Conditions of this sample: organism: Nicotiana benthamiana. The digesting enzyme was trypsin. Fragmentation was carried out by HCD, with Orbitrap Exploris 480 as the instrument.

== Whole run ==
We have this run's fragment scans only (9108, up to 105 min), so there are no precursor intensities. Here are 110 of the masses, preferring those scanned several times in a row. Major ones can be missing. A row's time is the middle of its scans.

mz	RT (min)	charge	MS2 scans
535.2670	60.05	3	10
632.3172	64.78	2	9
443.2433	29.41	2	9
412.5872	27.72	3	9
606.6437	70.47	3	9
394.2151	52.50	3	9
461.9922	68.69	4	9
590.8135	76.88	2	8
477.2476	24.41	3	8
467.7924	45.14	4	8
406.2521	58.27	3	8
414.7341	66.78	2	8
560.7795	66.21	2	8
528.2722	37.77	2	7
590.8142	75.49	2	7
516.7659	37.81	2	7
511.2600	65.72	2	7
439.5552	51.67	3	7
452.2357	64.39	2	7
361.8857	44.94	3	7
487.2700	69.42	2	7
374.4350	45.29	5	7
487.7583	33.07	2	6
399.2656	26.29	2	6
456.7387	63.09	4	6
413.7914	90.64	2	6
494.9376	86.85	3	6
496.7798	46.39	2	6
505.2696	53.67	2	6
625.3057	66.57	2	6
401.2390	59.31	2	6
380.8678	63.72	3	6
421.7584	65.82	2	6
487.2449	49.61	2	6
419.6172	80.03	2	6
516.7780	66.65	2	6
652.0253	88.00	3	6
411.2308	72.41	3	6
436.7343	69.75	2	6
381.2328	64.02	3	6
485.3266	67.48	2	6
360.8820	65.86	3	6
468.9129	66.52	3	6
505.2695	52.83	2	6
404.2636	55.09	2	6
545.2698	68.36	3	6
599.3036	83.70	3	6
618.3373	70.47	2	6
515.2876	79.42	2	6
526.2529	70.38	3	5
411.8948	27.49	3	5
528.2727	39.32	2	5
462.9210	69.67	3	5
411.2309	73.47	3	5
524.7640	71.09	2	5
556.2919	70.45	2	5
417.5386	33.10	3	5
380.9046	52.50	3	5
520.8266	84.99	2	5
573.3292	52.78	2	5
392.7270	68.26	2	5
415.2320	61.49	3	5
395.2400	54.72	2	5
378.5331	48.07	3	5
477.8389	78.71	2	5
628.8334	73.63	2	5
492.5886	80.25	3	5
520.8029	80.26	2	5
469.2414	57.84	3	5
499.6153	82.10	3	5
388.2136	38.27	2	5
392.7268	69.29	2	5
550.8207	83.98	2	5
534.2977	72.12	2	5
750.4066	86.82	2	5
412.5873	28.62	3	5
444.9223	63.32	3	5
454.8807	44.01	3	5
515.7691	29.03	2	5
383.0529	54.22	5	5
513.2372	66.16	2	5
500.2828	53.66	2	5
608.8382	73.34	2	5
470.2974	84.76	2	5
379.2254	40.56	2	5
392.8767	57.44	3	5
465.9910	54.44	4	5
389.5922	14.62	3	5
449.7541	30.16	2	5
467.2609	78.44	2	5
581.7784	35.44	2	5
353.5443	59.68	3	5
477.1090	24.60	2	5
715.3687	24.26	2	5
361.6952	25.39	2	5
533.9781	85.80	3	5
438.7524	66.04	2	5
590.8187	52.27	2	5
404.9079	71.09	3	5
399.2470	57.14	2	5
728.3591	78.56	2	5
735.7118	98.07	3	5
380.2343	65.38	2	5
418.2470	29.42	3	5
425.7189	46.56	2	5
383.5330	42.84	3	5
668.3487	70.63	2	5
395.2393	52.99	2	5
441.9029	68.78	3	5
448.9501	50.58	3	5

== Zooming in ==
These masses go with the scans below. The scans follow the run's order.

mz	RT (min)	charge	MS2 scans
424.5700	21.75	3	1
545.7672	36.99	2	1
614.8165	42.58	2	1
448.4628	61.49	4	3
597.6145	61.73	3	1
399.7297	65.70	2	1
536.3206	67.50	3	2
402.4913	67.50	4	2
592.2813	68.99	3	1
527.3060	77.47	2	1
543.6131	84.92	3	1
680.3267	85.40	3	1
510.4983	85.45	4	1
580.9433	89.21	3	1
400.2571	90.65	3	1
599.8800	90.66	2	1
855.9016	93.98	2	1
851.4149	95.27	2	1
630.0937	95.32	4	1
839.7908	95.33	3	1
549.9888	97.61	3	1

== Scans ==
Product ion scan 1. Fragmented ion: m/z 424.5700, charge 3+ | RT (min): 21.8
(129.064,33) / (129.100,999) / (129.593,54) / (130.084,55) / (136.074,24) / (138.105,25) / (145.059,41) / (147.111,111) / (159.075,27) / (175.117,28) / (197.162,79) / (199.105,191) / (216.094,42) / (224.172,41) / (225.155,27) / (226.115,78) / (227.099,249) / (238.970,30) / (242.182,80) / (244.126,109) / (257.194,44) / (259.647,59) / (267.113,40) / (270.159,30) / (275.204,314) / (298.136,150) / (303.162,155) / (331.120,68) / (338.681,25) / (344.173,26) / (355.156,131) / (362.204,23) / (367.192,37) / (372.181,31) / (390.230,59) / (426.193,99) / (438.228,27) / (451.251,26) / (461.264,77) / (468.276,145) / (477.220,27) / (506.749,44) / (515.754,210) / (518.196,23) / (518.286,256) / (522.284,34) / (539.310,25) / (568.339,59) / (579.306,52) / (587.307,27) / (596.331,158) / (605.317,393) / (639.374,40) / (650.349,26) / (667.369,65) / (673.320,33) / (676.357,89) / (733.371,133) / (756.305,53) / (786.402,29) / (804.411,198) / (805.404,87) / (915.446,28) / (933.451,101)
Sequence: LPKEAGASGADKK
ID confidence: strong
Could also be: LKPEAGASGADKK [very weak]
Identified fragments (top candidate):
(129.064,33) "AG internal" / (129.100,999) "y1-H2O" / (129.593,54) "y2-NH3++" / (130.084,55) "y1-NH3" / (136.074,24) "unknown" / (138.105,25) "y2++" / (145.059,41) "SG internal" / (147.111,111) "y1" / (159.075,27) "AS internal" / (175.117,28) "unknown" / (197.162,79) "unknown" / (199.105,191) "unknown" / (216.094,42) "GAS internal" / (224.172,41) "unknown" / (225.155,27) "unknown" / (226.115,78) "unknown" / (227.099,249) "unknown" / (238.970,30) "unknown" / (242.182,80) "unknown" / (244.126,109) "DK internal" / (257.194,44) "y2-H2O" / (259.647,59) "y5++" / (267.113,40) "unknown" / (270.159,30) "b5++" / (275.204,314) "y2" / (298.136,150) "unknown" / (303.162,155) "y6++" / (331.120,68) "SGAD internal" / (338.681,25) "y7++" / (344.173,26) "unknown" / (355.156,131) "unknown" / (362.204,23) "unknown" / (367.192,37) "y8++" / (372.181,31) "GADK internal" / (390.230,59) "y3" / (426.193,99) "unknown" / (438.228,27) "unknown" / (451.251,26) "b4-NH3" / (461.264,77) "y4" / (468.276,145) "b4" / (477.220,27) "unknown" / (506.749,44) "unknown" / (515.754,210) "unknown" / (518.196,23) "unknown" / (518.286,256) "y5" / (522.284,34) "b5-NH3" / (539.310,25) "b5" / (568.339,59) "a6" / (579.306,52) "b6-NH3" / (587.307,27) "y6-H2O" / (596.331,158) "b6" / (605.317,393) "y6" / (639.374,40) "a7" / (650.349,26) "unknown" / (667.369,65) "b7" / (673.320,33) "unknown" / (676.357,89) "y7" / (733.371,133) "y8" / (756.305,53) "unknown" / (786.402,29) "y9-H2O" / (804.411,198) "y9" / (805.404,87) "unknown" / (915.446,28) "y10-H2O" / (933.451,101) "y10"

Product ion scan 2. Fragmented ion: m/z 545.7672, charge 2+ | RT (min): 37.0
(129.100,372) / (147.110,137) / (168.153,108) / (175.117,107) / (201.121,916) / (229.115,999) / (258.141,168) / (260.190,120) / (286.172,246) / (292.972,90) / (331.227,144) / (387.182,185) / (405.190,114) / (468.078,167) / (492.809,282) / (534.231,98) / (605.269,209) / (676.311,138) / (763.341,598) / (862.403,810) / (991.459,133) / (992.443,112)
Sequence: VEVSAAEEEK
ID confidence: very strong
Could also be: none
Identified fragments:
(129.100,372) "y1-H2O" / (147.110,137) "y1" / (168.153,108) "unknown" / (175.117,107) "unknown" / (201.121,916) "a2" / (229.115,999) "b2" / (258.141,168) "y2-H2O" / (260.190,120) "unknown" / (286.172,246) "unknown" / (292.972,90) "unknown" / (331.227,144) "unknown" / (387.182,185) "y3-H2O" / (405.190,114) "y3" / (468.078,167) "unknown" / (492.809,282) "unknown" / (534.231,98) "y4" / (605.269,209) "y5" / (676.311,138) "y6" / (763.341,598) "y7" / (862.403,810) "y8" / (991.459,133) "y9" / (992.443,112) "unknown"

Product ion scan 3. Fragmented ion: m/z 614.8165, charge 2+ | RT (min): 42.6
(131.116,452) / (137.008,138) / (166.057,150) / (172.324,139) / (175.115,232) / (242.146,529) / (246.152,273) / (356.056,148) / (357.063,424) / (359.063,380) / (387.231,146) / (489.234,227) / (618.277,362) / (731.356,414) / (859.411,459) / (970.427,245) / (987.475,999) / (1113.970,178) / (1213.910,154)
Sequence: LQQQLENEAR
ID confidence: very strong
Could also be: none
Identified fragments:
(131.116,452) "unknown" / (137.008,138) "unknown" / (166.057,150) "unknown" / (172.324,139) "unknown" / (175.115,232) "y1" / (242.146,529) "b2" / (246.152,273) "y2" / (356.056,148) "unknown" / (357.063,424) "unknown" / (359.063,380) "unknown" / (387.231,146) "unknown" / (489.234,227) "y4" / (618.277,362) "y5" / (731.356,414) "y6" / (859.411,459) "y7" / (970.427,245) "unknown" / (987.475,999) "y8" / (1113.970,178) "unknown" / (1213.910,154) "unknown"

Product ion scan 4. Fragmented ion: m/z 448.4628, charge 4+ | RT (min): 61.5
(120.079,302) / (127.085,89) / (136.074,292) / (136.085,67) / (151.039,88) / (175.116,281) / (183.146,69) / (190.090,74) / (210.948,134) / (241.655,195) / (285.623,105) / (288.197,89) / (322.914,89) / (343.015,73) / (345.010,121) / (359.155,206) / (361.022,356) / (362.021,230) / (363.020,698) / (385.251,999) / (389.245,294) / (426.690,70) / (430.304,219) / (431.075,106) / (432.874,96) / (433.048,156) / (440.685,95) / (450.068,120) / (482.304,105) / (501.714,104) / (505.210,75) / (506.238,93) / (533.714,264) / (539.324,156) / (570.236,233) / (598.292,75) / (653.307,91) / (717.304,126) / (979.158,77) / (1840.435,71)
Sequence: RM(ox)EHFYEGADGPPLR
ID confidence: very strong
Could also be: none
Identified fragments:
(120.079,302) "imm F" / (127.085,89) "unknown" / (136.074,292) "imm Y" / (136.085,67) "unknown" / (151.039,88) "unknown" / (175.116,281) "y1" / (183.146,69) "unknown" / (190.090,74) "unknown" / (210.948,134) "unknown" / (241.655,195) "y4++" / (285.623,105) "b4++" / (288.197,89) "y2" / (322.914,89) "unknown" / (343.015,73) "unknown" / (345.010,121) "unknown" / (359.155,206) "b5++" / (361.022,356) "unknown" / (362.021,230) "unknown" / (363.020,698) "unknown" / (385.251,999) "y3" / (389.245,294) "unknown" / (426.690,70) "unknown" / (430.304,219) "unknown" / (431.075,106) "unknown" / (432.874,96) "unknown" / (433.048,156) "unknown" / (440.685,95) "b6++" / (450.068,120) "unknown" / (482.304,105) "y4" / (501.714,104) "unknown" / (505.210,75) "b7++" / (506.238,93) "b4-CH4SO" / (533.714,264) "b8++" / (539.324,156) "y5" / (570.236,233) "b4" / (598.292,75) "unknown" / (653.307,91) "b5-CH4SO" / (717.304,126) "b5" / (979.158,77) "unknown" / (1840.435,71) "unknown"

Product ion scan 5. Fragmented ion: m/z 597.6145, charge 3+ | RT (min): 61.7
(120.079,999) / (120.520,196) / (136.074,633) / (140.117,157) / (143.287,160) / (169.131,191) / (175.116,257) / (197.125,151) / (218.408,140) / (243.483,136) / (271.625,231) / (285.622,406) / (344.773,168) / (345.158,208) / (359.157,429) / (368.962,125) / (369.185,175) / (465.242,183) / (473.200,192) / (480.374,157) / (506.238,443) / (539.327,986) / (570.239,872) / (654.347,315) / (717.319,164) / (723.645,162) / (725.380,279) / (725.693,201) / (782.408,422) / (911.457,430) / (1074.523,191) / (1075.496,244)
The same neutral mass as scan 4, in a different charge state and at about the same time. Recurring here: scan 4's b4, b4++, b5, b5++, y1 and y5.
Sequence: RM(ox)EHFYEGADGPPLR
ID confidence: very strong
Could also be: none
Identified fragments:
(120.079,999) "imm F" / (120.520,196) "unknown" / (136.074,633) "imm Y" / (140.117,157) "unknown" / (143.287,160) "unknown" / (169.131,191) "unknown" / (175.116,257) "y1" / (197.125,151) "unknown" / (218.408,140) "unknown" / (243.483,136) "unknown" / (271.625,231) "unknown" / (285.622,406) "b4++" / (344.773,168) "unknown" / (345.158,208) "unknown" / (359.157,429) "b5++" / (368.962,125) "unknown" / (369.185,175) "b3-CH4SO" / (465.242,183) "unknown" / (473.200,192) "unknown" / (480.374,157) "unknown" / (506.238,443) "b4-CH4SO" / (539.327,986) "y5" / (570.239,872) "b4" / (654.347,315) "y6" / (717.319,164) "b5" / (723.645,162) "unknown" / (725.380,279) "y7" / (725.693,201) "unknown" / (782.408,422) "y8" / (911.457,430) "y9" / (1074.523,191) "y10" / (1075.496,244) "unknown"

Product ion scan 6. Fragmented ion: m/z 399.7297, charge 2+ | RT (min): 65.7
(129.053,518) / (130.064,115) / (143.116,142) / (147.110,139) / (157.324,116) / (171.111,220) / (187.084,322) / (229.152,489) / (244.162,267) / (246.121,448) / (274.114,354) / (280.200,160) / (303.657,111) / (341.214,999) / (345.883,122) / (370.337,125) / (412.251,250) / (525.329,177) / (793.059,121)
Sequence: SWIAPPK
ID confidence: very strong
Could also be: none
Identified fragments:
(129.053,518) "unknown" / (130.064,115) "unknown" / (143.116,142) "unknown" / (147.110,139) "y1" / (157.324,116) "unknown" / (171.111,220) "unknown" / (187.084,322) "unknown" / (229.152,489) "unknown" / (244.162,267) "y2" / (246.121,448) "a2" / (274.114,354) "b2" / (280.200,160) "unknown" / (303.657,111) "unknown" / (341.214,999) "y3" / (345.883,122) "unknown" / (370.337,125) "unknown" / (412.251,250) "y4" / (525.329,177) "y5" / (793.059,121) "unknown"

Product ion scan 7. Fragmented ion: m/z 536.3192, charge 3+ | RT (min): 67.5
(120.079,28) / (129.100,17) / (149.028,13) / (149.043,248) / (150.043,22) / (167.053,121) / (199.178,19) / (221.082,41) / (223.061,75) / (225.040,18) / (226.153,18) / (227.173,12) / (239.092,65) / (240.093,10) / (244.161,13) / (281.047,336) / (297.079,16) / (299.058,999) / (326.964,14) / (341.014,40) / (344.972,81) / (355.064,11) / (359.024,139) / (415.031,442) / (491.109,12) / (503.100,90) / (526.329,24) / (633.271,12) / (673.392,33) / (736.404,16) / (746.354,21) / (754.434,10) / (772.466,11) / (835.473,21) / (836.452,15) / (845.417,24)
Sequence: TPLRPGGGVVFGPKPK
ID confidence: strong
Could also be: none
Identified fragments:
(120.079,28) "imm F" / (129.100,17) "y1-H2O" / (149.028,13) "unknown" / (149.043,248) "unknown" / (150.043,22) "unknown" / (167.053,121) "unknown" / (199.178,19) "unknown" / (221.082,41) "unknown" / (223.061,75) "unknown" / (225.040,18) "unknown" / (226.153,18) "y2-H2O" / (227.173,12) "unknown" / (239.092,65) "unknown" / (240.093,10) "unknown" / (244.161,13) "y2" / (281.047,336) "unknown" / (297.079,16) "unknown" / (299.058,999) "unknown" / (326.964,14) "unknown" / (341.014,40) "unknown" / (344.972,81) "unknown" / (355.064,11) "unknown" / (359.024,139) "unknown" / (415.031,442) "unknown" / (491.109,12) "unknown" / (503.100,90) "unknown" / (526.329,24) "y5" / (633.271,12) "unknown" / (673.392,33) "y6" / (736.404,16) "b8" / (746.354,21) "unknown" / (754.434,10) "unknown" / (772.466,11) "y7" / (835.473,21) "b9" / (836.452,15) "unknown" / (845.417,24) "unknown"

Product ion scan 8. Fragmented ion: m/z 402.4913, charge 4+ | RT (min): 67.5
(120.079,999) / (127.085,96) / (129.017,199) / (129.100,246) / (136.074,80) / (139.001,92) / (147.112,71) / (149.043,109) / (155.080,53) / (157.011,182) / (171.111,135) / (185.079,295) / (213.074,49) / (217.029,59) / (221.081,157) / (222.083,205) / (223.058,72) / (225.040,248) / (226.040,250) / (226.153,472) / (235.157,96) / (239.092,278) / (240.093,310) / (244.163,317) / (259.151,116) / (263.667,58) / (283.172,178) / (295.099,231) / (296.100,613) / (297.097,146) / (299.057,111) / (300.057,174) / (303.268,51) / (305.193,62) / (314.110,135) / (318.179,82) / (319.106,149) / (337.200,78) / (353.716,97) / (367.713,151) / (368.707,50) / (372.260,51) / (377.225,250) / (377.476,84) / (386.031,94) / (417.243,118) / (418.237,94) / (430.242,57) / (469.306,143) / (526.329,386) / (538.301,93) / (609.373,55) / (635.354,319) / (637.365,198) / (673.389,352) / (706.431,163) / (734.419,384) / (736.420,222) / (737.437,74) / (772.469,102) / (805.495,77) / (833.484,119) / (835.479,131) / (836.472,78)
The same neutral mass as scan 7, at another charge and at about the same time. The peaks in common include that scan's b8, b9, y2, y5 and y7.
Sequence: TPLRPGGGVVFGPKPK
ID confidence: very strong
Could also be: none
Identified fragments:
(120.079,999) "imm F" / (127.085,96) "unknown" / (129.017,199) "unknown" / (129.100,246) "y1-H2O" / (136.074,80) "unknown" / (139.001,92) "unknown" / (147.112,71) "y1" / (149.043,109) "unknown" / (155.080,53) "unknown" / (157.011,182) "unknown" / (171.111,135) "a2" / (185.079,295) "unknown" / (213.074,49) "unknown" / (217.029,59) "unknown" / (221.081,157) "unknown" / (222.083,205) "unknown" / (223.058,72) "unknown" / (225.040,248) "unknown" / (226.040,250) "unknown" / (226.153,472) "y2-H2O" / (235.157,96) "y4++" / (239.092,278) "unknown" / (240.093,310) "unknown" / (244.163,317) "y2" / (259.151,116) "unknown" / (263.667,58) "y5++" / (283.172,178) "b5++" / (295.099,231) "unknown" / (296.100,613) "unknown" / (297.097,146) "unknown" / (299.057,111) "unknown" / (300.057,174) "unknown" / (303.268,51) "unknown" / (305.193,62) "unknown" / (314.110,135) "unknown" / (318.179,82) "unknown" / (319.106,149) "unknown" / (337.200,78) "y6++" / (353.716,97) "unknown" / (367.713,151) "unknown" / (368.707,50) "b8++" / (372.260,51) "y3" / (377.225,250) "y15++++" / (377.476,84) "y15++++ 13C" / (386.031,94) "unknown" / (417.243,118) "unknown" / (418.237,94) "b9++" / (430.242,57) "FGPK internal" / (469.306,143) "y4" / (526.329,386) "y5" / (538.301,93) "unknown" / (609.373,55) "unknown" / (635.354,319) "unknown" / (637.365,198) "unknown" / (673.389,352) "b14-H2O++" / (706.431,163) "unknown" / (734.419,384) "unknown" / (736.420,222) "b8" / (737.437,74) "unknown" / (772.469,102) "y7" / (805.495,77) "unknown" / (833.484,119) "unknown" / (835.479,131) "b9" / (836.472,78) "unknown"

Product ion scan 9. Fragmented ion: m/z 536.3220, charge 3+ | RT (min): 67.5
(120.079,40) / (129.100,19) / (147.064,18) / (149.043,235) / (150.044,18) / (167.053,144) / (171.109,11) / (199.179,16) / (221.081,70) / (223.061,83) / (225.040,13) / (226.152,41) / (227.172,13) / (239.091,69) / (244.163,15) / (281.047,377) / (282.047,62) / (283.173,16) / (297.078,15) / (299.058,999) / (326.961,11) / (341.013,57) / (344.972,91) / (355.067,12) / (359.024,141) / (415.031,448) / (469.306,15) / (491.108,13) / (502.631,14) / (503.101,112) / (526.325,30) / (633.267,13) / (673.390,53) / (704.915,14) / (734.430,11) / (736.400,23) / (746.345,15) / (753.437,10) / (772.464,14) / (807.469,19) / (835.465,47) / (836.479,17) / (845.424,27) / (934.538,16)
Same neutral mass as scan 8, in a different charge state and at about the same time. The peaks in common include scan 8's b5++, b9, y2, y4, y5 and y7.
Sequence: TPLRPGGGVVFGPKPK
ID confidence: strong
Could also be: none
Identified fragments:
(120.079,40) "imm F" / (129.100,19) "y1-H2O" / (147.064,18) "unknown" / (149.043,235) "unknown" / (150.044,18) "unknown" / (167.053,144) "unknown" / (171.109,11) "a2" / (199.179,16) "unknown" / (221.081,70) "unknown" / (223.061,83) "unknown" / (225.040,13) "unknown" / (226.152,41) "y2-H2O" / (227.172,13) "unknown" / (239.091,69) "unknown" / (244.163,15) "y2" / (281.047,377) "unknown" / (282.047,62) "unknown" / (283.173,16) "b5++" / (297.078,15) "unknown" / (299.058,999) "unknown" / (326.961,11) "unknown" / (341.013,57) "unknown" / (344.972,91) "unknown" / (355.067,12) "unknown" / (359.024,141) "unknown" / (415.031,448) "unknown" / (469.306,15) "y4" / (491.108,13) "unknown" / (502.631,14) "y15+++" / (503.101,112) "unknown" / (526.325,30) "y5" / (633.267,13) "unknown" / (673.390,53) "y6" / (704.915,14) "y14++" / (734.430,11) "unknown" / (736.400,23) "b8" / (746.345,15) "unknown" / (753.437,10) "y15++" / (772.464,14) "y7" / (807.469,19) "a9" / (835.465,47) "b9" / (836.479,17) "unknown" / (845.424,27) "unknown" / (934.538,16) "b10"

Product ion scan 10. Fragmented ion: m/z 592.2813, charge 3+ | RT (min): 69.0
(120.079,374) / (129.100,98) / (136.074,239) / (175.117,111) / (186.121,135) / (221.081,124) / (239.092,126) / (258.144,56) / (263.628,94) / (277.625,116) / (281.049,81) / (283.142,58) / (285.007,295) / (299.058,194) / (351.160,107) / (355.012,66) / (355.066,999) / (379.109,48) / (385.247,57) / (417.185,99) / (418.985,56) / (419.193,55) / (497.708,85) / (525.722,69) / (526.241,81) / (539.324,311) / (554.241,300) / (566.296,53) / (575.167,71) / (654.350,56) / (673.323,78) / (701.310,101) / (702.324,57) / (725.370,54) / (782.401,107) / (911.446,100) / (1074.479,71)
Against scan 5, the neutral mass is about 16.00 Da lighter. Shared peaks include scan 5's y1, y5, y6, y8 and y9. Moved by the same mass, divided by the ion's charge: that scan's b4 to 554.241, b4++ to 277.625, b5 to 701.310, b5++ to 351.160.
Sequence: RMEHFYEGADGPPLR
ID confidence: very strong
Could also be: none
Identified fragments:
(120.079,374) "imm F" / (129.100,98) "unknown" / (136.074,239) "imm Y" / (175.117,111) "y1" / (186.121,135) "unknown" / (221.081,124) "unknown" / (239.092,126) "unknown" / (258.144,56) "unknown" / (263.628,94) "unknown" / (277.625,116) "b4++" / (281.049,81) "unknown" / (283.142,58) "unknown" / (285.007,295) "unknown" / (299.058,194) "unknown" / (351.160,107) "b5++" / (355.012,66) "unknown" / (355.066,999) "unknown" / (379.109,48) "unknown" / (385.247,57) "y3" / (417.185,99) "b3" / (418.985,56) "unknown" / (419.193,55) "unknown" / (497.708,85) "unknown" / (525.722,69) "b8++" / (526.241,81) "unknown" / (539.324,311) "y5" / (554.241,300) "b4" / (566.296,53) "unknown" / (575.167,71) "unknown" / (654.350,56) "y6" / (673.323,78) "unknown" / (701.310,101) "b5" / (702.324,57) "unknown" / (725.370,54) "unknown" / (782.401,107) "y8" / (911.446,100) "y9" / (1074.479,71) "unknown"

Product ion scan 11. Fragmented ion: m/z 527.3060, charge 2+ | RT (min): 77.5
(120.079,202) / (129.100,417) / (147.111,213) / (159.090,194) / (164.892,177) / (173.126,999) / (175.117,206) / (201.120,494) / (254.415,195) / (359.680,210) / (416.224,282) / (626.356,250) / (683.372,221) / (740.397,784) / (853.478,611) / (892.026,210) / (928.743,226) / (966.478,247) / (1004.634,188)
Sequence: SILGGPIGPSR
ID confidence: very strong
Could also be: none
Identified fragments:
(120.079,202) "unknown" / (129.100,417) "unknown" / (147.111,213) "unknown" / (159.090,194) "unknown" / (164.892,177) "unknown" / (173.126,999) "a2" / (175.117,206) "y1" / (201.120,494) "b2" / (254.415,195) "unknown" / (359.680,210) "unknown" / (416.224,282) "y4" / (626.356,250) "y6" / (683.372,221) "y7" / (740.397,784) "y8" / (853.478,611) "y9" / (892.026,210) "unknown" / (928.743,226) "unknown" / (966.478,247) "unknown" / (1004.634,188) "unknown"

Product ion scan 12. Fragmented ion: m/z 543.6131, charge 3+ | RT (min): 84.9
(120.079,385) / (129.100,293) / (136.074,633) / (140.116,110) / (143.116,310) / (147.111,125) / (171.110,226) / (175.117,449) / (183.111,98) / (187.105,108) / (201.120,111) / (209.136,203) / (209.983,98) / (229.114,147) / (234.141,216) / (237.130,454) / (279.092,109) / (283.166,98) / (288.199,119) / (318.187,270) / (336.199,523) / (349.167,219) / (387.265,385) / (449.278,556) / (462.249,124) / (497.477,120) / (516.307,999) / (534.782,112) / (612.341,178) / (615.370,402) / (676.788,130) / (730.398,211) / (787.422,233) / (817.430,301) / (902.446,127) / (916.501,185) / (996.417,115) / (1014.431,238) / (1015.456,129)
Sequence: HVVLYDDGDVEVLR
ID confidence: very strong
Could also be: none
Identified fragments:
(120.079,385) "unknown" / (129.100,293) "unknown" / (136.074,633) "imm Y" / (140.116,110) "unknown" / (143.116,310) "unknown" / (147.111,125) "unknown" / (171.110,226) "unknown" / (175.117,449) "y1" / (183.111,98) "unknown" / (187.105,108) "unknown" / (201.120,111) "VE-CO internal" / (209.136,203) "a2" / (209.983,98) "unknown" / (229.114,147) "VE internal" / (234.141,216) "unknown" / (237.130,454) "b2" / (279.092,109) "YD internal" / (283.166,98) "unknown" / (288.199,119) "y2" / (318.187,270) "b3-H2O" / (336.199,523) "b3" / (349.167,219) "unknown" / (387.265,385) "y3" / (449.278,556) "b4" / (462.249,124) "unknown" / (497.477,120) "unknown" / (516.307,999) "y4" / (534.782,112) "unknown" / (612.341,178) "b5" / (615.370,402) "y5" / (676.788,130) "unknown" / (730.398,211) "y6" / (787.422,233) "y7" / (817.430,301) "unknown" / (902.446,127) "y8" / (916.501,185) "unknown" / (996.417,115) "b9-H2O" / (1014.431,238) "b9" / (1015.456,129) "unknown"

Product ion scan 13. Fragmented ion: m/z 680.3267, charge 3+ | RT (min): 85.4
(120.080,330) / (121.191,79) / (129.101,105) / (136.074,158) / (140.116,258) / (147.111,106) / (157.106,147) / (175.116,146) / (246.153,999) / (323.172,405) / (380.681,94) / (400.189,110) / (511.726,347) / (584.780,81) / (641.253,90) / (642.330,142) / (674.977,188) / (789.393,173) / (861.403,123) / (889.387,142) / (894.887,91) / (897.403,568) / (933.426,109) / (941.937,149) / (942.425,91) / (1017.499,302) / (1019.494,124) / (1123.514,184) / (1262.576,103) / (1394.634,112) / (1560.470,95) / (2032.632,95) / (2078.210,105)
Sequence: RPPGYAFIDFDDQRDAR
ID confidence: very strong
Could also be: none
Identified fragments:
(120.080,330) "imm F" / (121.191,79) "unknown" / (129.101,105) "unknown" / (136.074,158) "imm Y" / (140.116,258) "unknown" / (147.111,106) "unknown" / (157.106,147) "y1-H2O" / (175.116,146) "y1" / (246.153,999) "y2" / (323.172,405) "y5++" / (380.681,94) "y6++" / (400.189,110) "DQR internal" / (511.726,347) "y8++" / (584.780,81) "unknown" / (641.253,90) "unknown" / (642.330,142) "b6" / (674.977,188) "unknown" / (789.393,173) "b7" / (861.403,123) "unknown" / (889.387,142) "unknown" / (894.887,91) "unknown" / (897.403,568) "b15++" / (933.426,109) "y16-NH3++" / (941.937,149) "y16++" / (942.425,91) "unknown" / (1017.499,302) "b9" / (1019.494,124) "unknown" / (1123.514,184) "unknown" / (1262.576,103) "b11-NH3" / (1394.634,112) "b12" / (1560.470,95) "unknown" / (2032.632,95) "unknown" / (2078.210,105) "unknown"

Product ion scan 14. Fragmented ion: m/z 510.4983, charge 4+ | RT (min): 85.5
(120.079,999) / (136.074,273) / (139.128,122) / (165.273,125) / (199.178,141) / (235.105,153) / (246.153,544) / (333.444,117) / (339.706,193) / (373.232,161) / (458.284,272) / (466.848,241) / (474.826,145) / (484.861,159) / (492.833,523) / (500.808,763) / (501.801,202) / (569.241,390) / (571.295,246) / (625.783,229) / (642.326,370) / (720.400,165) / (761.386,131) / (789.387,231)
Same neutral mass as scan 13, in a different charge state and at about the same time. Shared peaks include scan 13's b6, b7 and y2.
Sequence: RPPGYAFIDFDDQRDAR
ID confidence: strong
Could also be: none
Identified fragments:
(120.079,999) "imm F" / (136.074,273) "imm Y" / (139.128,122) "unknown" / (165.273,125) "unknown" / (199.178,141) "unknown" / (235.105,153) "YA internal" / (246.153,544) "y2" / (333.444,117) "unknown" / (339.706,193) "unknown" / (373.232,161) "unknown" / (458.284,272) "unknown" / (466.848,241) "unknown" / (474.826,145) "unknown" / (484.861,159) "unknown" / (492.833,523) "unknown" / (500.808,763) "unknown" / (501.801,202) "unknown" / (569.241,390) "y9++" / (571.295,246) "b5" / (625.783,229) "y10++" / (642.326,370) "b6" / (720.400,165) "unknown" / (761.386,131) "unknown" / (789.387,231) "b7"

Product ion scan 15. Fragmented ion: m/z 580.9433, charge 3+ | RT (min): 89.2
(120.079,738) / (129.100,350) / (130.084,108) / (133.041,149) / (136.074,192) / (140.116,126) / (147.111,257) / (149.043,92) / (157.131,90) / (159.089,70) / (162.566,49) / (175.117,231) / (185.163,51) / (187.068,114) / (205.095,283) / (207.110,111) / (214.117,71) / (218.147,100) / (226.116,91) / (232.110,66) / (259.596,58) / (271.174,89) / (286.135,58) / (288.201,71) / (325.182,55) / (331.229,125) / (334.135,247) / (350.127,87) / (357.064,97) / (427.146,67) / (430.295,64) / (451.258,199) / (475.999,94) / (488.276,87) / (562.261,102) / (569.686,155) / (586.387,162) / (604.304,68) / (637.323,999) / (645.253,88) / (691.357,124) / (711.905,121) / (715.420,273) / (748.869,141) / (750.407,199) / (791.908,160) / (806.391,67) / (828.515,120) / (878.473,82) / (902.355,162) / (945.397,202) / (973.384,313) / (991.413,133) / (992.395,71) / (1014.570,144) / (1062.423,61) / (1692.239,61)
Sequence: EDDFRAEGAIGEYLR
ID confidence: very strong
Could also be: none
Identified fragments:
(120.079,738) "imm F" / (129.100,350) "unknown" / (130.084,108) "unknown" / (133.041,149) "unknown" / (136.074,192) "imm Y" / (140.116,126) "unknown" / (147.111,257) "unknown" / (149.043,92) "unknown" / (157.131,90) "unknown" / (159.089,70) "unknown" / (162.566,49) "unknown" / (175.117,231) "y1" / (185.163,51) "unknown" / (187.068,114) "EG internal" / (205.095,283) "unknown" / (207.110,111) "unknown" / (214.117,71) "unknown" / (218.147,100) "unknown" / (226.116,91) "unknown" / (232.110,66) "unknown" / (259.596,58) "unknown" / (271.174,89) "y2-NH3" / (286.135,58) "unknown" / (288.201,71) "y2" / (325.182,55) "unknown" / (331.229,125) "unknown" / (334.135,247) "unknown" / (350.127,87) "unknown" / (357.064,97) "unknown" / (427.146,67) "unknown" / (430.295,64) "unknown" / (451.258,199) "y3" / (475.999,94) "unknown" / (488.276,87) "unknown" / (562.261,102) "unknown" / (569.686,155) "unknown" / (586.387,162) "unknown" / (604.304,68) "unknown" / (637.323,999) "y5" / (645.253,88) "b5-H2O" / (691.357,124) "y12++" / (711.905,121) "unknown" / (715.420,273) "unknown" / (748.869,141) "y13++" / (750.407,199) "y6" / (791.908,160) "unknown" / (806.391,67) "y14++" / (828.515,120) "unknown" / (878.473,82) "y8" / (902.355,162) "b8-H2O" / (945.397,202) "unknown" / (973.384,313) "b9-H2O" / (991.413,133) "b9" / (992.395,71) "unknown" / (1014.570,144) "unknown" / (1062.423,61) "unknown" / (1692.239,61) "unknown"

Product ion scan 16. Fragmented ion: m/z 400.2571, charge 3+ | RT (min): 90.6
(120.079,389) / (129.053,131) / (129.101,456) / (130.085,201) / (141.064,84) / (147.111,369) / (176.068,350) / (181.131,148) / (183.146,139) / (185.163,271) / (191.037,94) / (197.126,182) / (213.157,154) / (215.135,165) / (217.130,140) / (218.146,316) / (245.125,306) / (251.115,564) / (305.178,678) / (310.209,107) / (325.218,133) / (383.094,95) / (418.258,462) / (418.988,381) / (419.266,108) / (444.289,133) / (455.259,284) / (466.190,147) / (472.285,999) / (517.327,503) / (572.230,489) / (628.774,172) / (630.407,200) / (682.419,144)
Sequence: KVPFPLVISAK
ID confidence: very strong
Could also be: none
Identified fragments:
(120.079,389) "imm F" / (129.053,131) "unknown" / (129.101,456) "y1-H2O" / (130.085,201) "y1-NH3" / (141.064,84) "unknown" / (147.111,369) "y1" / (176.068,350) "unknown" / (181.131,148) "unknown" / (183.146,139) "unknown" / (185.163,271) "LV-CO internal" / (191.037,94) "unknown" / (197.126,182) "VP internal" / (213.157,154) "LV internal" / (215.135,165) "unknown" / (217.130,140) "PF-CO internal" / (218.146,316) "y2" / (245.125,306) "PF internal" / (251.115,564) "unknown" / (305.178,678) "y3" / (310.209,107) "PLV internal" / (325.218,133) "b3" / (383.094,95) "unknown" / (418.258,462) "y4" / (418.988,381) "unknown" / (419.266,108) "unknown" / (444.289,133) "a4" / (455.259,284) "b4-NH3" / (466.190,147) "unknown" / (472.285,999) "b4" / (517.327,503) "y5" / (572.230,489) "unknown" / (628.774,172) "unknown" / (630.407,200) "y6" / (682.419,144) "b6"

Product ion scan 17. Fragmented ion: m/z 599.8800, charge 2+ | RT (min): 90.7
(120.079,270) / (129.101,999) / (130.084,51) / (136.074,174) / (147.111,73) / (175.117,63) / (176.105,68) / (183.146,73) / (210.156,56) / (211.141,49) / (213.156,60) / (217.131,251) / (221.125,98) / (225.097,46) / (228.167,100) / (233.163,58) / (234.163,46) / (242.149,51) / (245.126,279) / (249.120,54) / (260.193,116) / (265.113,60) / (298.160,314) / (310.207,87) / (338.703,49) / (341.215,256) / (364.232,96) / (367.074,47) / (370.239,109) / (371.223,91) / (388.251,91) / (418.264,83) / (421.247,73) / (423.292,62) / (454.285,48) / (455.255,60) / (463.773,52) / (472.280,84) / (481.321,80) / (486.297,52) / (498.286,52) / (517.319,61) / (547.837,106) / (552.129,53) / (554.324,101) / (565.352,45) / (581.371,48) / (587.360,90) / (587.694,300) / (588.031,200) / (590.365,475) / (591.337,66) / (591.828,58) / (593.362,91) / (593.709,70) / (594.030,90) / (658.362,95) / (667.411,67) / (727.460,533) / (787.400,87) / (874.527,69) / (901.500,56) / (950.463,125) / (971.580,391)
The same neutral mass as scan 16, in a different charge state and at about the same time. Recurring here: scan 16's b4, y1, y4 and y5.
Sequence: KVPFPLVISAK
ID confidence: very strong
Could also be: none
Identified fragments:
(120.079,270) "imm F" / (129.101,999) "y1-H2O" / (130.084,51) "y1-NH3" / (136.074,174) "unknown" / (147.111,73) "y1" / (175.117,63) "unknown" / (176.105,68) "unknown" / (183.146,73) "unknown" / (210.156,56) "b2-H2O" / (211.141,49) "b2-NH3" / (213.156,60) "unknown" / (217.131,251) "unknown" / (221.125,98) "unknown" / (225.097,46) "unknown" / (228.167,100) "b2" / (233.163,58) "unknown" / (234.163,46) "unknown" / (242.149,51) "unknown" / (245.126,279) "unknown" / (249.120,54) "unknown" / (260.193,116) "unknown" / (265.113,60) "unknown" / (298.160,314) "unknown" / (310.207,87) "PLV internal" / (338.703,49) "unknown" / (341.215,256) "unknown" / (364.232,96) "y7++" / (367.074,47) "unknown" / (370.239,109) "unknown" / (371.223,91) "VISA internal" / (388.251,91) "unknown" / (418.264,83) "y4" / (421.247,73) "unknown" / (423.292,62) "PLVI internal" / (454.285,48) "unknown" / (455.255,60) "b4-NH3" / (463.773,52) "unknown" / (472.280,84) "b4" / (481.321,80) "unknown" / (486.297,52) "y9++" / (498.286,52) "unknown" / (517.319,61) "y5" / (547.837,106) "unknown" / (552.129,53) "unknown" / (554.324,101) "PFPLV internal" / (565.352,45) "unknown" / (581.371,48) "unknown" / (587.360,90) "unknown" / (587.694,300) "unknown" / (588.031,200) "unknown" / (590.365,475) "unknown" / (591.337,66) "unknown" / (591.828,58) "unknown" / (593.362,91) "unknown" / (593.709,70) "unknown" / (594.030,90) "unknown" / (658.362,95) "unknown" / (667.411,67) "PFPLVI internal" / (727.460,533) "y7" / (787.400,87) "unknown" / (874.527,69) "y8" / (901.500,56) "unknown" / (950.463,125) "unknown" / (971.580,391) "y9"

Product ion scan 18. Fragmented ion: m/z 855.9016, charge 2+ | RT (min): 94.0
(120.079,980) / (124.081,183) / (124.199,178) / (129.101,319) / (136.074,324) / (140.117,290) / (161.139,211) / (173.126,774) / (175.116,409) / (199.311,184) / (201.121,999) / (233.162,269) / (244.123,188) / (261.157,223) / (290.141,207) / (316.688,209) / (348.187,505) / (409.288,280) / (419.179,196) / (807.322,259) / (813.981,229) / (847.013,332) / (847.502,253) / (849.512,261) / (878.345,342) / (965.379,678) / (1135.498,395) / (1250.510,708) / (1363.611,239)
Sequence: TVFIDGLSASWDEDR
ID confidence: very strong
Could also be: none
Identified fragments:
(120.079,980) "imm F" / (124.081,183) "unknown" / (124.199,178) "unknown" / (129.101,319) "unknown" / (136.074,324) "unknown" / (140.117,290) "unknown" / (161.139,211) "unknown" / (173.126,774) "a2" / (175.116,409) "y1" / (199.311,184) "unknown" / (201.121,999) "b2" / (233.162,269) "FI-CO internal" / (244.123,188) "unknown" / (261.157,223) "FI internal" / (290.141,207) "y2" / (316.688,209) "unknown" / (348.187,505) "b3" / (409.288,280) "unknown" / (419.179,196) "y3" / (807.322,259) "y6" / (813.981,229) "unknown" / (847.013,332) "unknown" / (847.502,253) "unknown" / (849.512,261) "unknown" / (878.345,342) "y7" / (965.379,678) "y8" / (1135.498,395) "y10" / (1250.510,708) "y11" / (1363.611,239) "y12"

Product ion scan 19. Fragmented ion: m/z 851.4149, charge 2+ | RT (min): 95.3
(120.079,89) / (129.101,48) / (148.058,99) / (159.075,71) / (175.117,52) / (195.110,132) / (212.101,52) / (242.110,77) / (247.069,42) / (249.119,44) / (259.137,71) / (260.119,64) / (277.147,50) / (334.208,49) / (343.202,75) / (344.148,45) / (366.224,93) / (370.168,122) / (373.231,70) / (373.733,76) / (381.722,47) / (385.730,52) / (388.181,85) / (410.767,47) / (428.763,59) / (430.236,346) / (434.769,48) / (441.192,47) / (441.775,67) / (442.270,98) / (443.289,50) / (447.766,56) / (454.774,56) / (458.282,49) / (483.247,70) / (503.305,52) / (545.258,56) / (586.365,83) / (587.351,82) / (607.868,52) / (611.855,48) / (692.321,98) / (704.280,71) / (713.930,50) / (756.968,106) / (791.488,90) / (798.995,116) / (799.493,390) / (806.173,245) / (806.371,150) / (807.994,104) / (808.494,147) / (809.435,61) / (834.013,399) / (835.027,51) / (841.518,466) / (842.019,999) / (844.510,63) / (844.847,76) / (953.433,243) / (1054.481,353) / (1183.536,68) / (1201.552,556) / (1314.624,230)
Sequence: TGTQLFTFNFDSPAR
ID confidence: very strong
Could also be: none
Identified fragments:
(120.079,89) "imm F" / (129.101,48) "unknown" / (148.058,99) "unknown" / (159.075,71) "b2" / (175.117,52) "y1" / (195.110,132) "unknown" / (212.101,52) "unknown" / (242.110,77) "b3-H2O" / (247.069,42) "unknown" / (249.119,44) "unknown" / (259.137,71) "unknown" / (260.119,64) "b3" / (277.147,50) "unknown" / (334.208,49) "unknown" / (343.202,75) "y3" / (344.148,45) "unknown" / (366.224,93) "unknown" / (370.168,122) "b4-H2O" / (373.231,70) "unknown" / (373.733,76) "unknown" / (381.722,47) "unknown" / (385.730,52) "unknown" / (388.181,85) "b4" / (410.767,47) "unknown" / (428.763,59) "unknown" / (430.236,346) "y4" / (434.769,48) "unknown" / (441.192,47) "unknown" / (441.775,67) "unknown" / (442.270,98) "unknown" / (443.289,50) "unknown" / (447.766,56) "unknown" / (454.774,56) "unknown" / (458.282,49) "unknown" / (483.247,70) "b5-H2O" / (503.305,52) "unknown" / (545.258,56) "y5" / (586.365,83) "unknown" / (587.351,82) "unknown" / (607.868,52) "unknown" / (611.855,48) "unknown" / (692.321,98) "y6" / (704.280,71) "unknown" / (713.930,50) "unknown" / (756.968,106) "unknown" / (791.488,90) "unknown" / (798.995,116) "unknown" / (799.493,390) "unknown" / (806.173,245) "unknown" / (806.371,150) "y7" / (807.994,104) "unknown" / (808.494,147) "unknown" / (809.435,61) "unknown" / (834.013,399) "unknown" / (835.027,51) "unknown" / (841.518,466) "unknown" / (842.019,999) "unknown" / (844.510,63) "unknown" / (844.847,76) "unknown" / (953.433,243) "y8" / (1054.481,353) "y9" / (1183.536,68) "y10-H2O" / (1201.552,556) "y10" / (1314.624,230) "y11"

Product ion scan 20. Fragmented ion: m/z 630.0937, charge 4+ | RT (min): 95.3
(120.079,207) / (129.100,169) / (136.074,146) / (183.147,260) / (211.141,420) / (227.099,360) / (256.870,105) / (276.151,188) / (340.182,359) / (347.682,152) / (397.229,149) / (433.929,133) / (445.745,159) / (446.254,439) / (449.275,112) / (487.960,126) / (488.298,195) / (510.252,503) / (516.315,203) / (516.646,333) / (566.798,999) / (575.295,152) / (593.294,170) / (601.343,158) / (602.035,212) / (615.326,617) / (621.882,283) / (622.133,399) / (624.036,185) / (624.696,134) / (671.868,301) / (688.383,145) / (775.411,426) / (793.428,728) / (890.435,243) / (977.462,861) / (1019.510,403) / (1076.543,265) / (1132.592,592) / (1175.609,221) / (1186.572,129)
Sequence: GHRIETVPELPLVVSDSIEGIEK
ID confidence: very strong
Could also be: none
Identified fragments:
(120.079,207) "unknown" / (129.100,169) "y1-H2O" / (136.074,146) "unknown" / (183.147,260) "LP-CO internal" / (211.141,420) "LP internal" / (227.099,360) "PE internal" / (256.870,105) "unknown" / (276.151,188) "y2" / (340.182,359) "PEL internal" / (347.682,152) "b6++" / (397.229,149) "unknown" / (433.929,133) "unknown" / (445.745,159) "b8++" / (446.254,439) "y4" / (449.275,112) "unknown" / (487.960,126) "unknown" / (488.298,195) "unknown" / (510.252,503) "b9++" / (516.315,203) "unknown" / (516.646,333) "unknown" / (566.798,999) "b10++" / (575.295,152) "y5" / (593.294,170) "unknown" / (601.343,158) "unknown" / (602.035,212) "unknown" / (615.326,617) "b11++" / (621.882,283) "unknown" / (622.133,399) "unknown" / (624.036,185) "unknown" / (624.696,134) "unknown" / (671.868,301) "b12++" / (688.383,145) "y6" / (775.411,426) "y7" / (793.428,728) "b7" / (890.435,243) "y8" / (977.462,861) "y9" / (1019.510,403) "b9" / (1076.543,265) "y10" / (1132.592,592) "b10" / (1175.609,221) "y11" / (1186.572,129) "unknown"

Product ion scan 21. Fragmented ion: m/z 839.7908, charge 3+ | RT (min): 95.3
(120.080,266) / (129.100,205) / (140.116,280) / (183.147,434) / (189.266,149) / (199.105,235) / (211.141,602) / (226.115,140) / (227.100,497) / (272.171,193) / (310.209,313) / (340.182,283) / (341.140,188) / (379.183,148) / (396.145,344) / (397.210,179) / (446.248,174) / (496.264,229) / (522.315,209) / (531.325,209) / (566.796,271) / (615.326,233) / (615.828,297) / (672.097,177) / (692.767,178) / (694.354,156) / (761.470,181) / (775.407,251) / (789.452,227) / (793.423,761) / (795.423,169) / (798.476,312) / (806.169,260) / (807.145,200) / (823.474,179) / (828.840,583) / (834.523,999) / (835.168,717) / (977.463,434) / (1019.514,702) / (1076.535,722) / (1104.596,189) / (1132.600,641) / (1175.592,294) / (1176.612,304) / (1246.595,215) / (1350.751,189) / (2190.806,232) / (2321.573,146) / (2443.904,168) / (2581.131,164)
Same neutral mass as scan 20, in a different charge state and at about the same time. The peaks in common include scan 20's b10, b10++, b11++, y4, y7, y9, y10 and y11.
Sequence: GHRIETVPELPLVVSDSIEGIEK
ID confidence: strong
Could also be: none
Identified fragments:
(120.080,266) "unknown" / (129.100,205) "y1-H2O" / (140.116,280) "unknown" / (183.147,434) "unknown" / (189.266,149) "unknown" / (199.105,235) "unknown" / (211.141,602) "unknown" / (226.115,140) "unknown" / (227.100,497) "unknown" / (272.171,193) "unknown" / (310.209,313) "PLV internal" / (340.182,283) "PEL internal" / (341.140,188) "unknown" / (379.183,148) "unknown" / (396.145,344) "unknown" / (397.210,179) "b7++" / (446.248,174) "y4" / (496.264,229) "unknown" / (522.315,209) "unknown" / (531.325,209) "unknown" / (566.796,271) "b10++" / (615.326,233) "b11++" / (615.828,297) "b11++ 13C" / (672.097,177) "unknown" / (692.767,178) "unknown" / (694.354,156) "b6" / (761.470,181) "unknown" / (775.407,251) "y7" / (789.452,227) "unknown" / (793.423,761) "b7" / (795.423,169) "unknown" / (798.476,312) "unknown" / (806.169,260) "unknown" / (807.145,200) "unknown" / (823.474,179) "unknown" / (828.840,583) "unknown" / (834.523,999) "unknown" / (835.168,717) "unknown" / (977.463,434) "y9" / (1019.514,702) "b9" / (1076.535,722) "y10" / (1104.596,189) "a10" / (1132.600,641) "b10" / (1175.592,294) "y11" / (1176.612,304) "unknown" / (1246.595,215) "unknown" / (1350.751,189) "unknown" / (2190.806,232) "unknown" / (2321.573,146) "unknown" / (2443.904,168) "unknown" / (2581.131,164) "unknown"

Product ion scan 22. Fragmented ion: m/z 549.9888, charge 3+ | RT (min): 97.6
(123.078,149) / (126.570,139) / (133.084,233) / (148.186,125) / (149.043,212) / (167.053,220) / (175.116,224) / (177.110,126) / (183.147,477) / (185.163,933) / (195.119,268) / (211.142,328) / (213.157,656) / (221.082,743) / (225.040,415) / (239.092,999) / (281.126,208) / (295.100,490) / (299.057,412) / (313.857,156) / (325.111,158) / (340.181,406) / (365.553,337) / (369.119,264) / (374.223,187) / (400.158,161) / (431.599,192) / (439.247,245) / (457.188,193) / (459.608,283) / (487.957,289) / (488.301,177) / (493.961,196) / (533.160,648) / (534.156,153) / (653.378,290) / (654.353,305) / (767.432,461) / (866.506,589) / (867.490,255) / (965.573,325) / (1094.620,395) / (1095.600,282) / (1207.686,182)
Sequence: VIMPLEVVLTSYKR
ID confidence: very strong
Could also be: none
Identified fragments:
(123.078,149) "unknown" / (126.570,139) "unknown" / (133.084,233) "unknown" / (148.186,125) "unknown" / (149.043,212) "unknown" / (167.053,220) "unknown" / (175.116,224) "y1" / (177.110,126) "unknown" / (183.147,477) "unknown" / (185.163,933) "a2" / (195.119,268) "unknown" / (211.142,328) "unknown" / (213.157,656) "b2" / (221.082,743) "unknown" / (225.040,415) "unknown" / (239.092,999) "unknown" / (281.126,208) "unknown" / (295.100,490) "unknown" / (299.057,412) "unknown" / (313.857,156) "unknown" / (325.111,158) "unknown" / (340.181,406) "PLE internal" / (365.553,337) "unknown" / (369.119,264) "unknown" / (374.223,187) "unknown" / (400.158,161) "unknown" / (431.599,192) "unknown" / (439.247,245) "unknown" / (457.188,193) "unknown" / (459.608,283) "unknown" / (487.957,289) "unknown" / (488.301,177) "unknown" / (493.961,196) "unknown" / (533.160,648) "unknown" / (534.156,153) "unknown" / (653.378,290) "unknown" / (654.353,305) "y5" / (767.432,461) "y6" / (866.506,589) "y7" / (867.490,255) "unknown" / (965.573,325) "y8" / (1094.620,395) "y9" / (1095.600,282) "unknown" / (1207.686,182) "y10"

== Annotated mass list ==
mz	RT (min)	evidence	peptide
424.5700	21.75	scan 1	LPKEAGASGADKK
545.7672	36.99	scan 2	VEVSAAEEEK
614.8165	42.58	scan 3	LQQQLENEAR
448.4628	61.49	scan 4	RM(ox)EHFYEGADGPPLR
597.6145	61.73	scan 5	RM(ox)EHFYEGADGPPLR
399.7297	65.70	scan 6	SWIAPPK
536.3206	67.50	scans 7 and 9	TPLRPGGGVVFGPKPK
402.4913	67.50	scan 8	TPLRPGGGVVFGPKPK
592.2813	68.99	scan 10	RMEHFYEGADGPPLR
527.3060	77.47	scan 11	SILGGPIGPSR
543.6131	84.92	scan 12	HVVLYDDGDVEVLR
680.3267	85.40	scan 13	RPPGYAFIDFDDQRDAR
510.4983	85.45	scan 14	RPPGYAFIDFDDQRDAR
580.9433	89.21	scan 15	EDDFRAEGAIGEYLR
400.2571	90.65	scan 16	KVPFPLVISAK
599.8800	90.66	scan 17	KVPFPLVISAK
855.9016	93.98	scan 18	TVFIDGLSASWDEDR
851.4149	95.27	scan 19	TGTQLFTFNFDSPAR
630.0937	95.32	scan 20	GHRIETVPELPLVVSDSIEGIEK
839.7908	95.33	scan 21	GHRIETVPELPLVVSDSIEGIEK
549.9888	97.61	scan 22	VIMPLEVVLTSYKR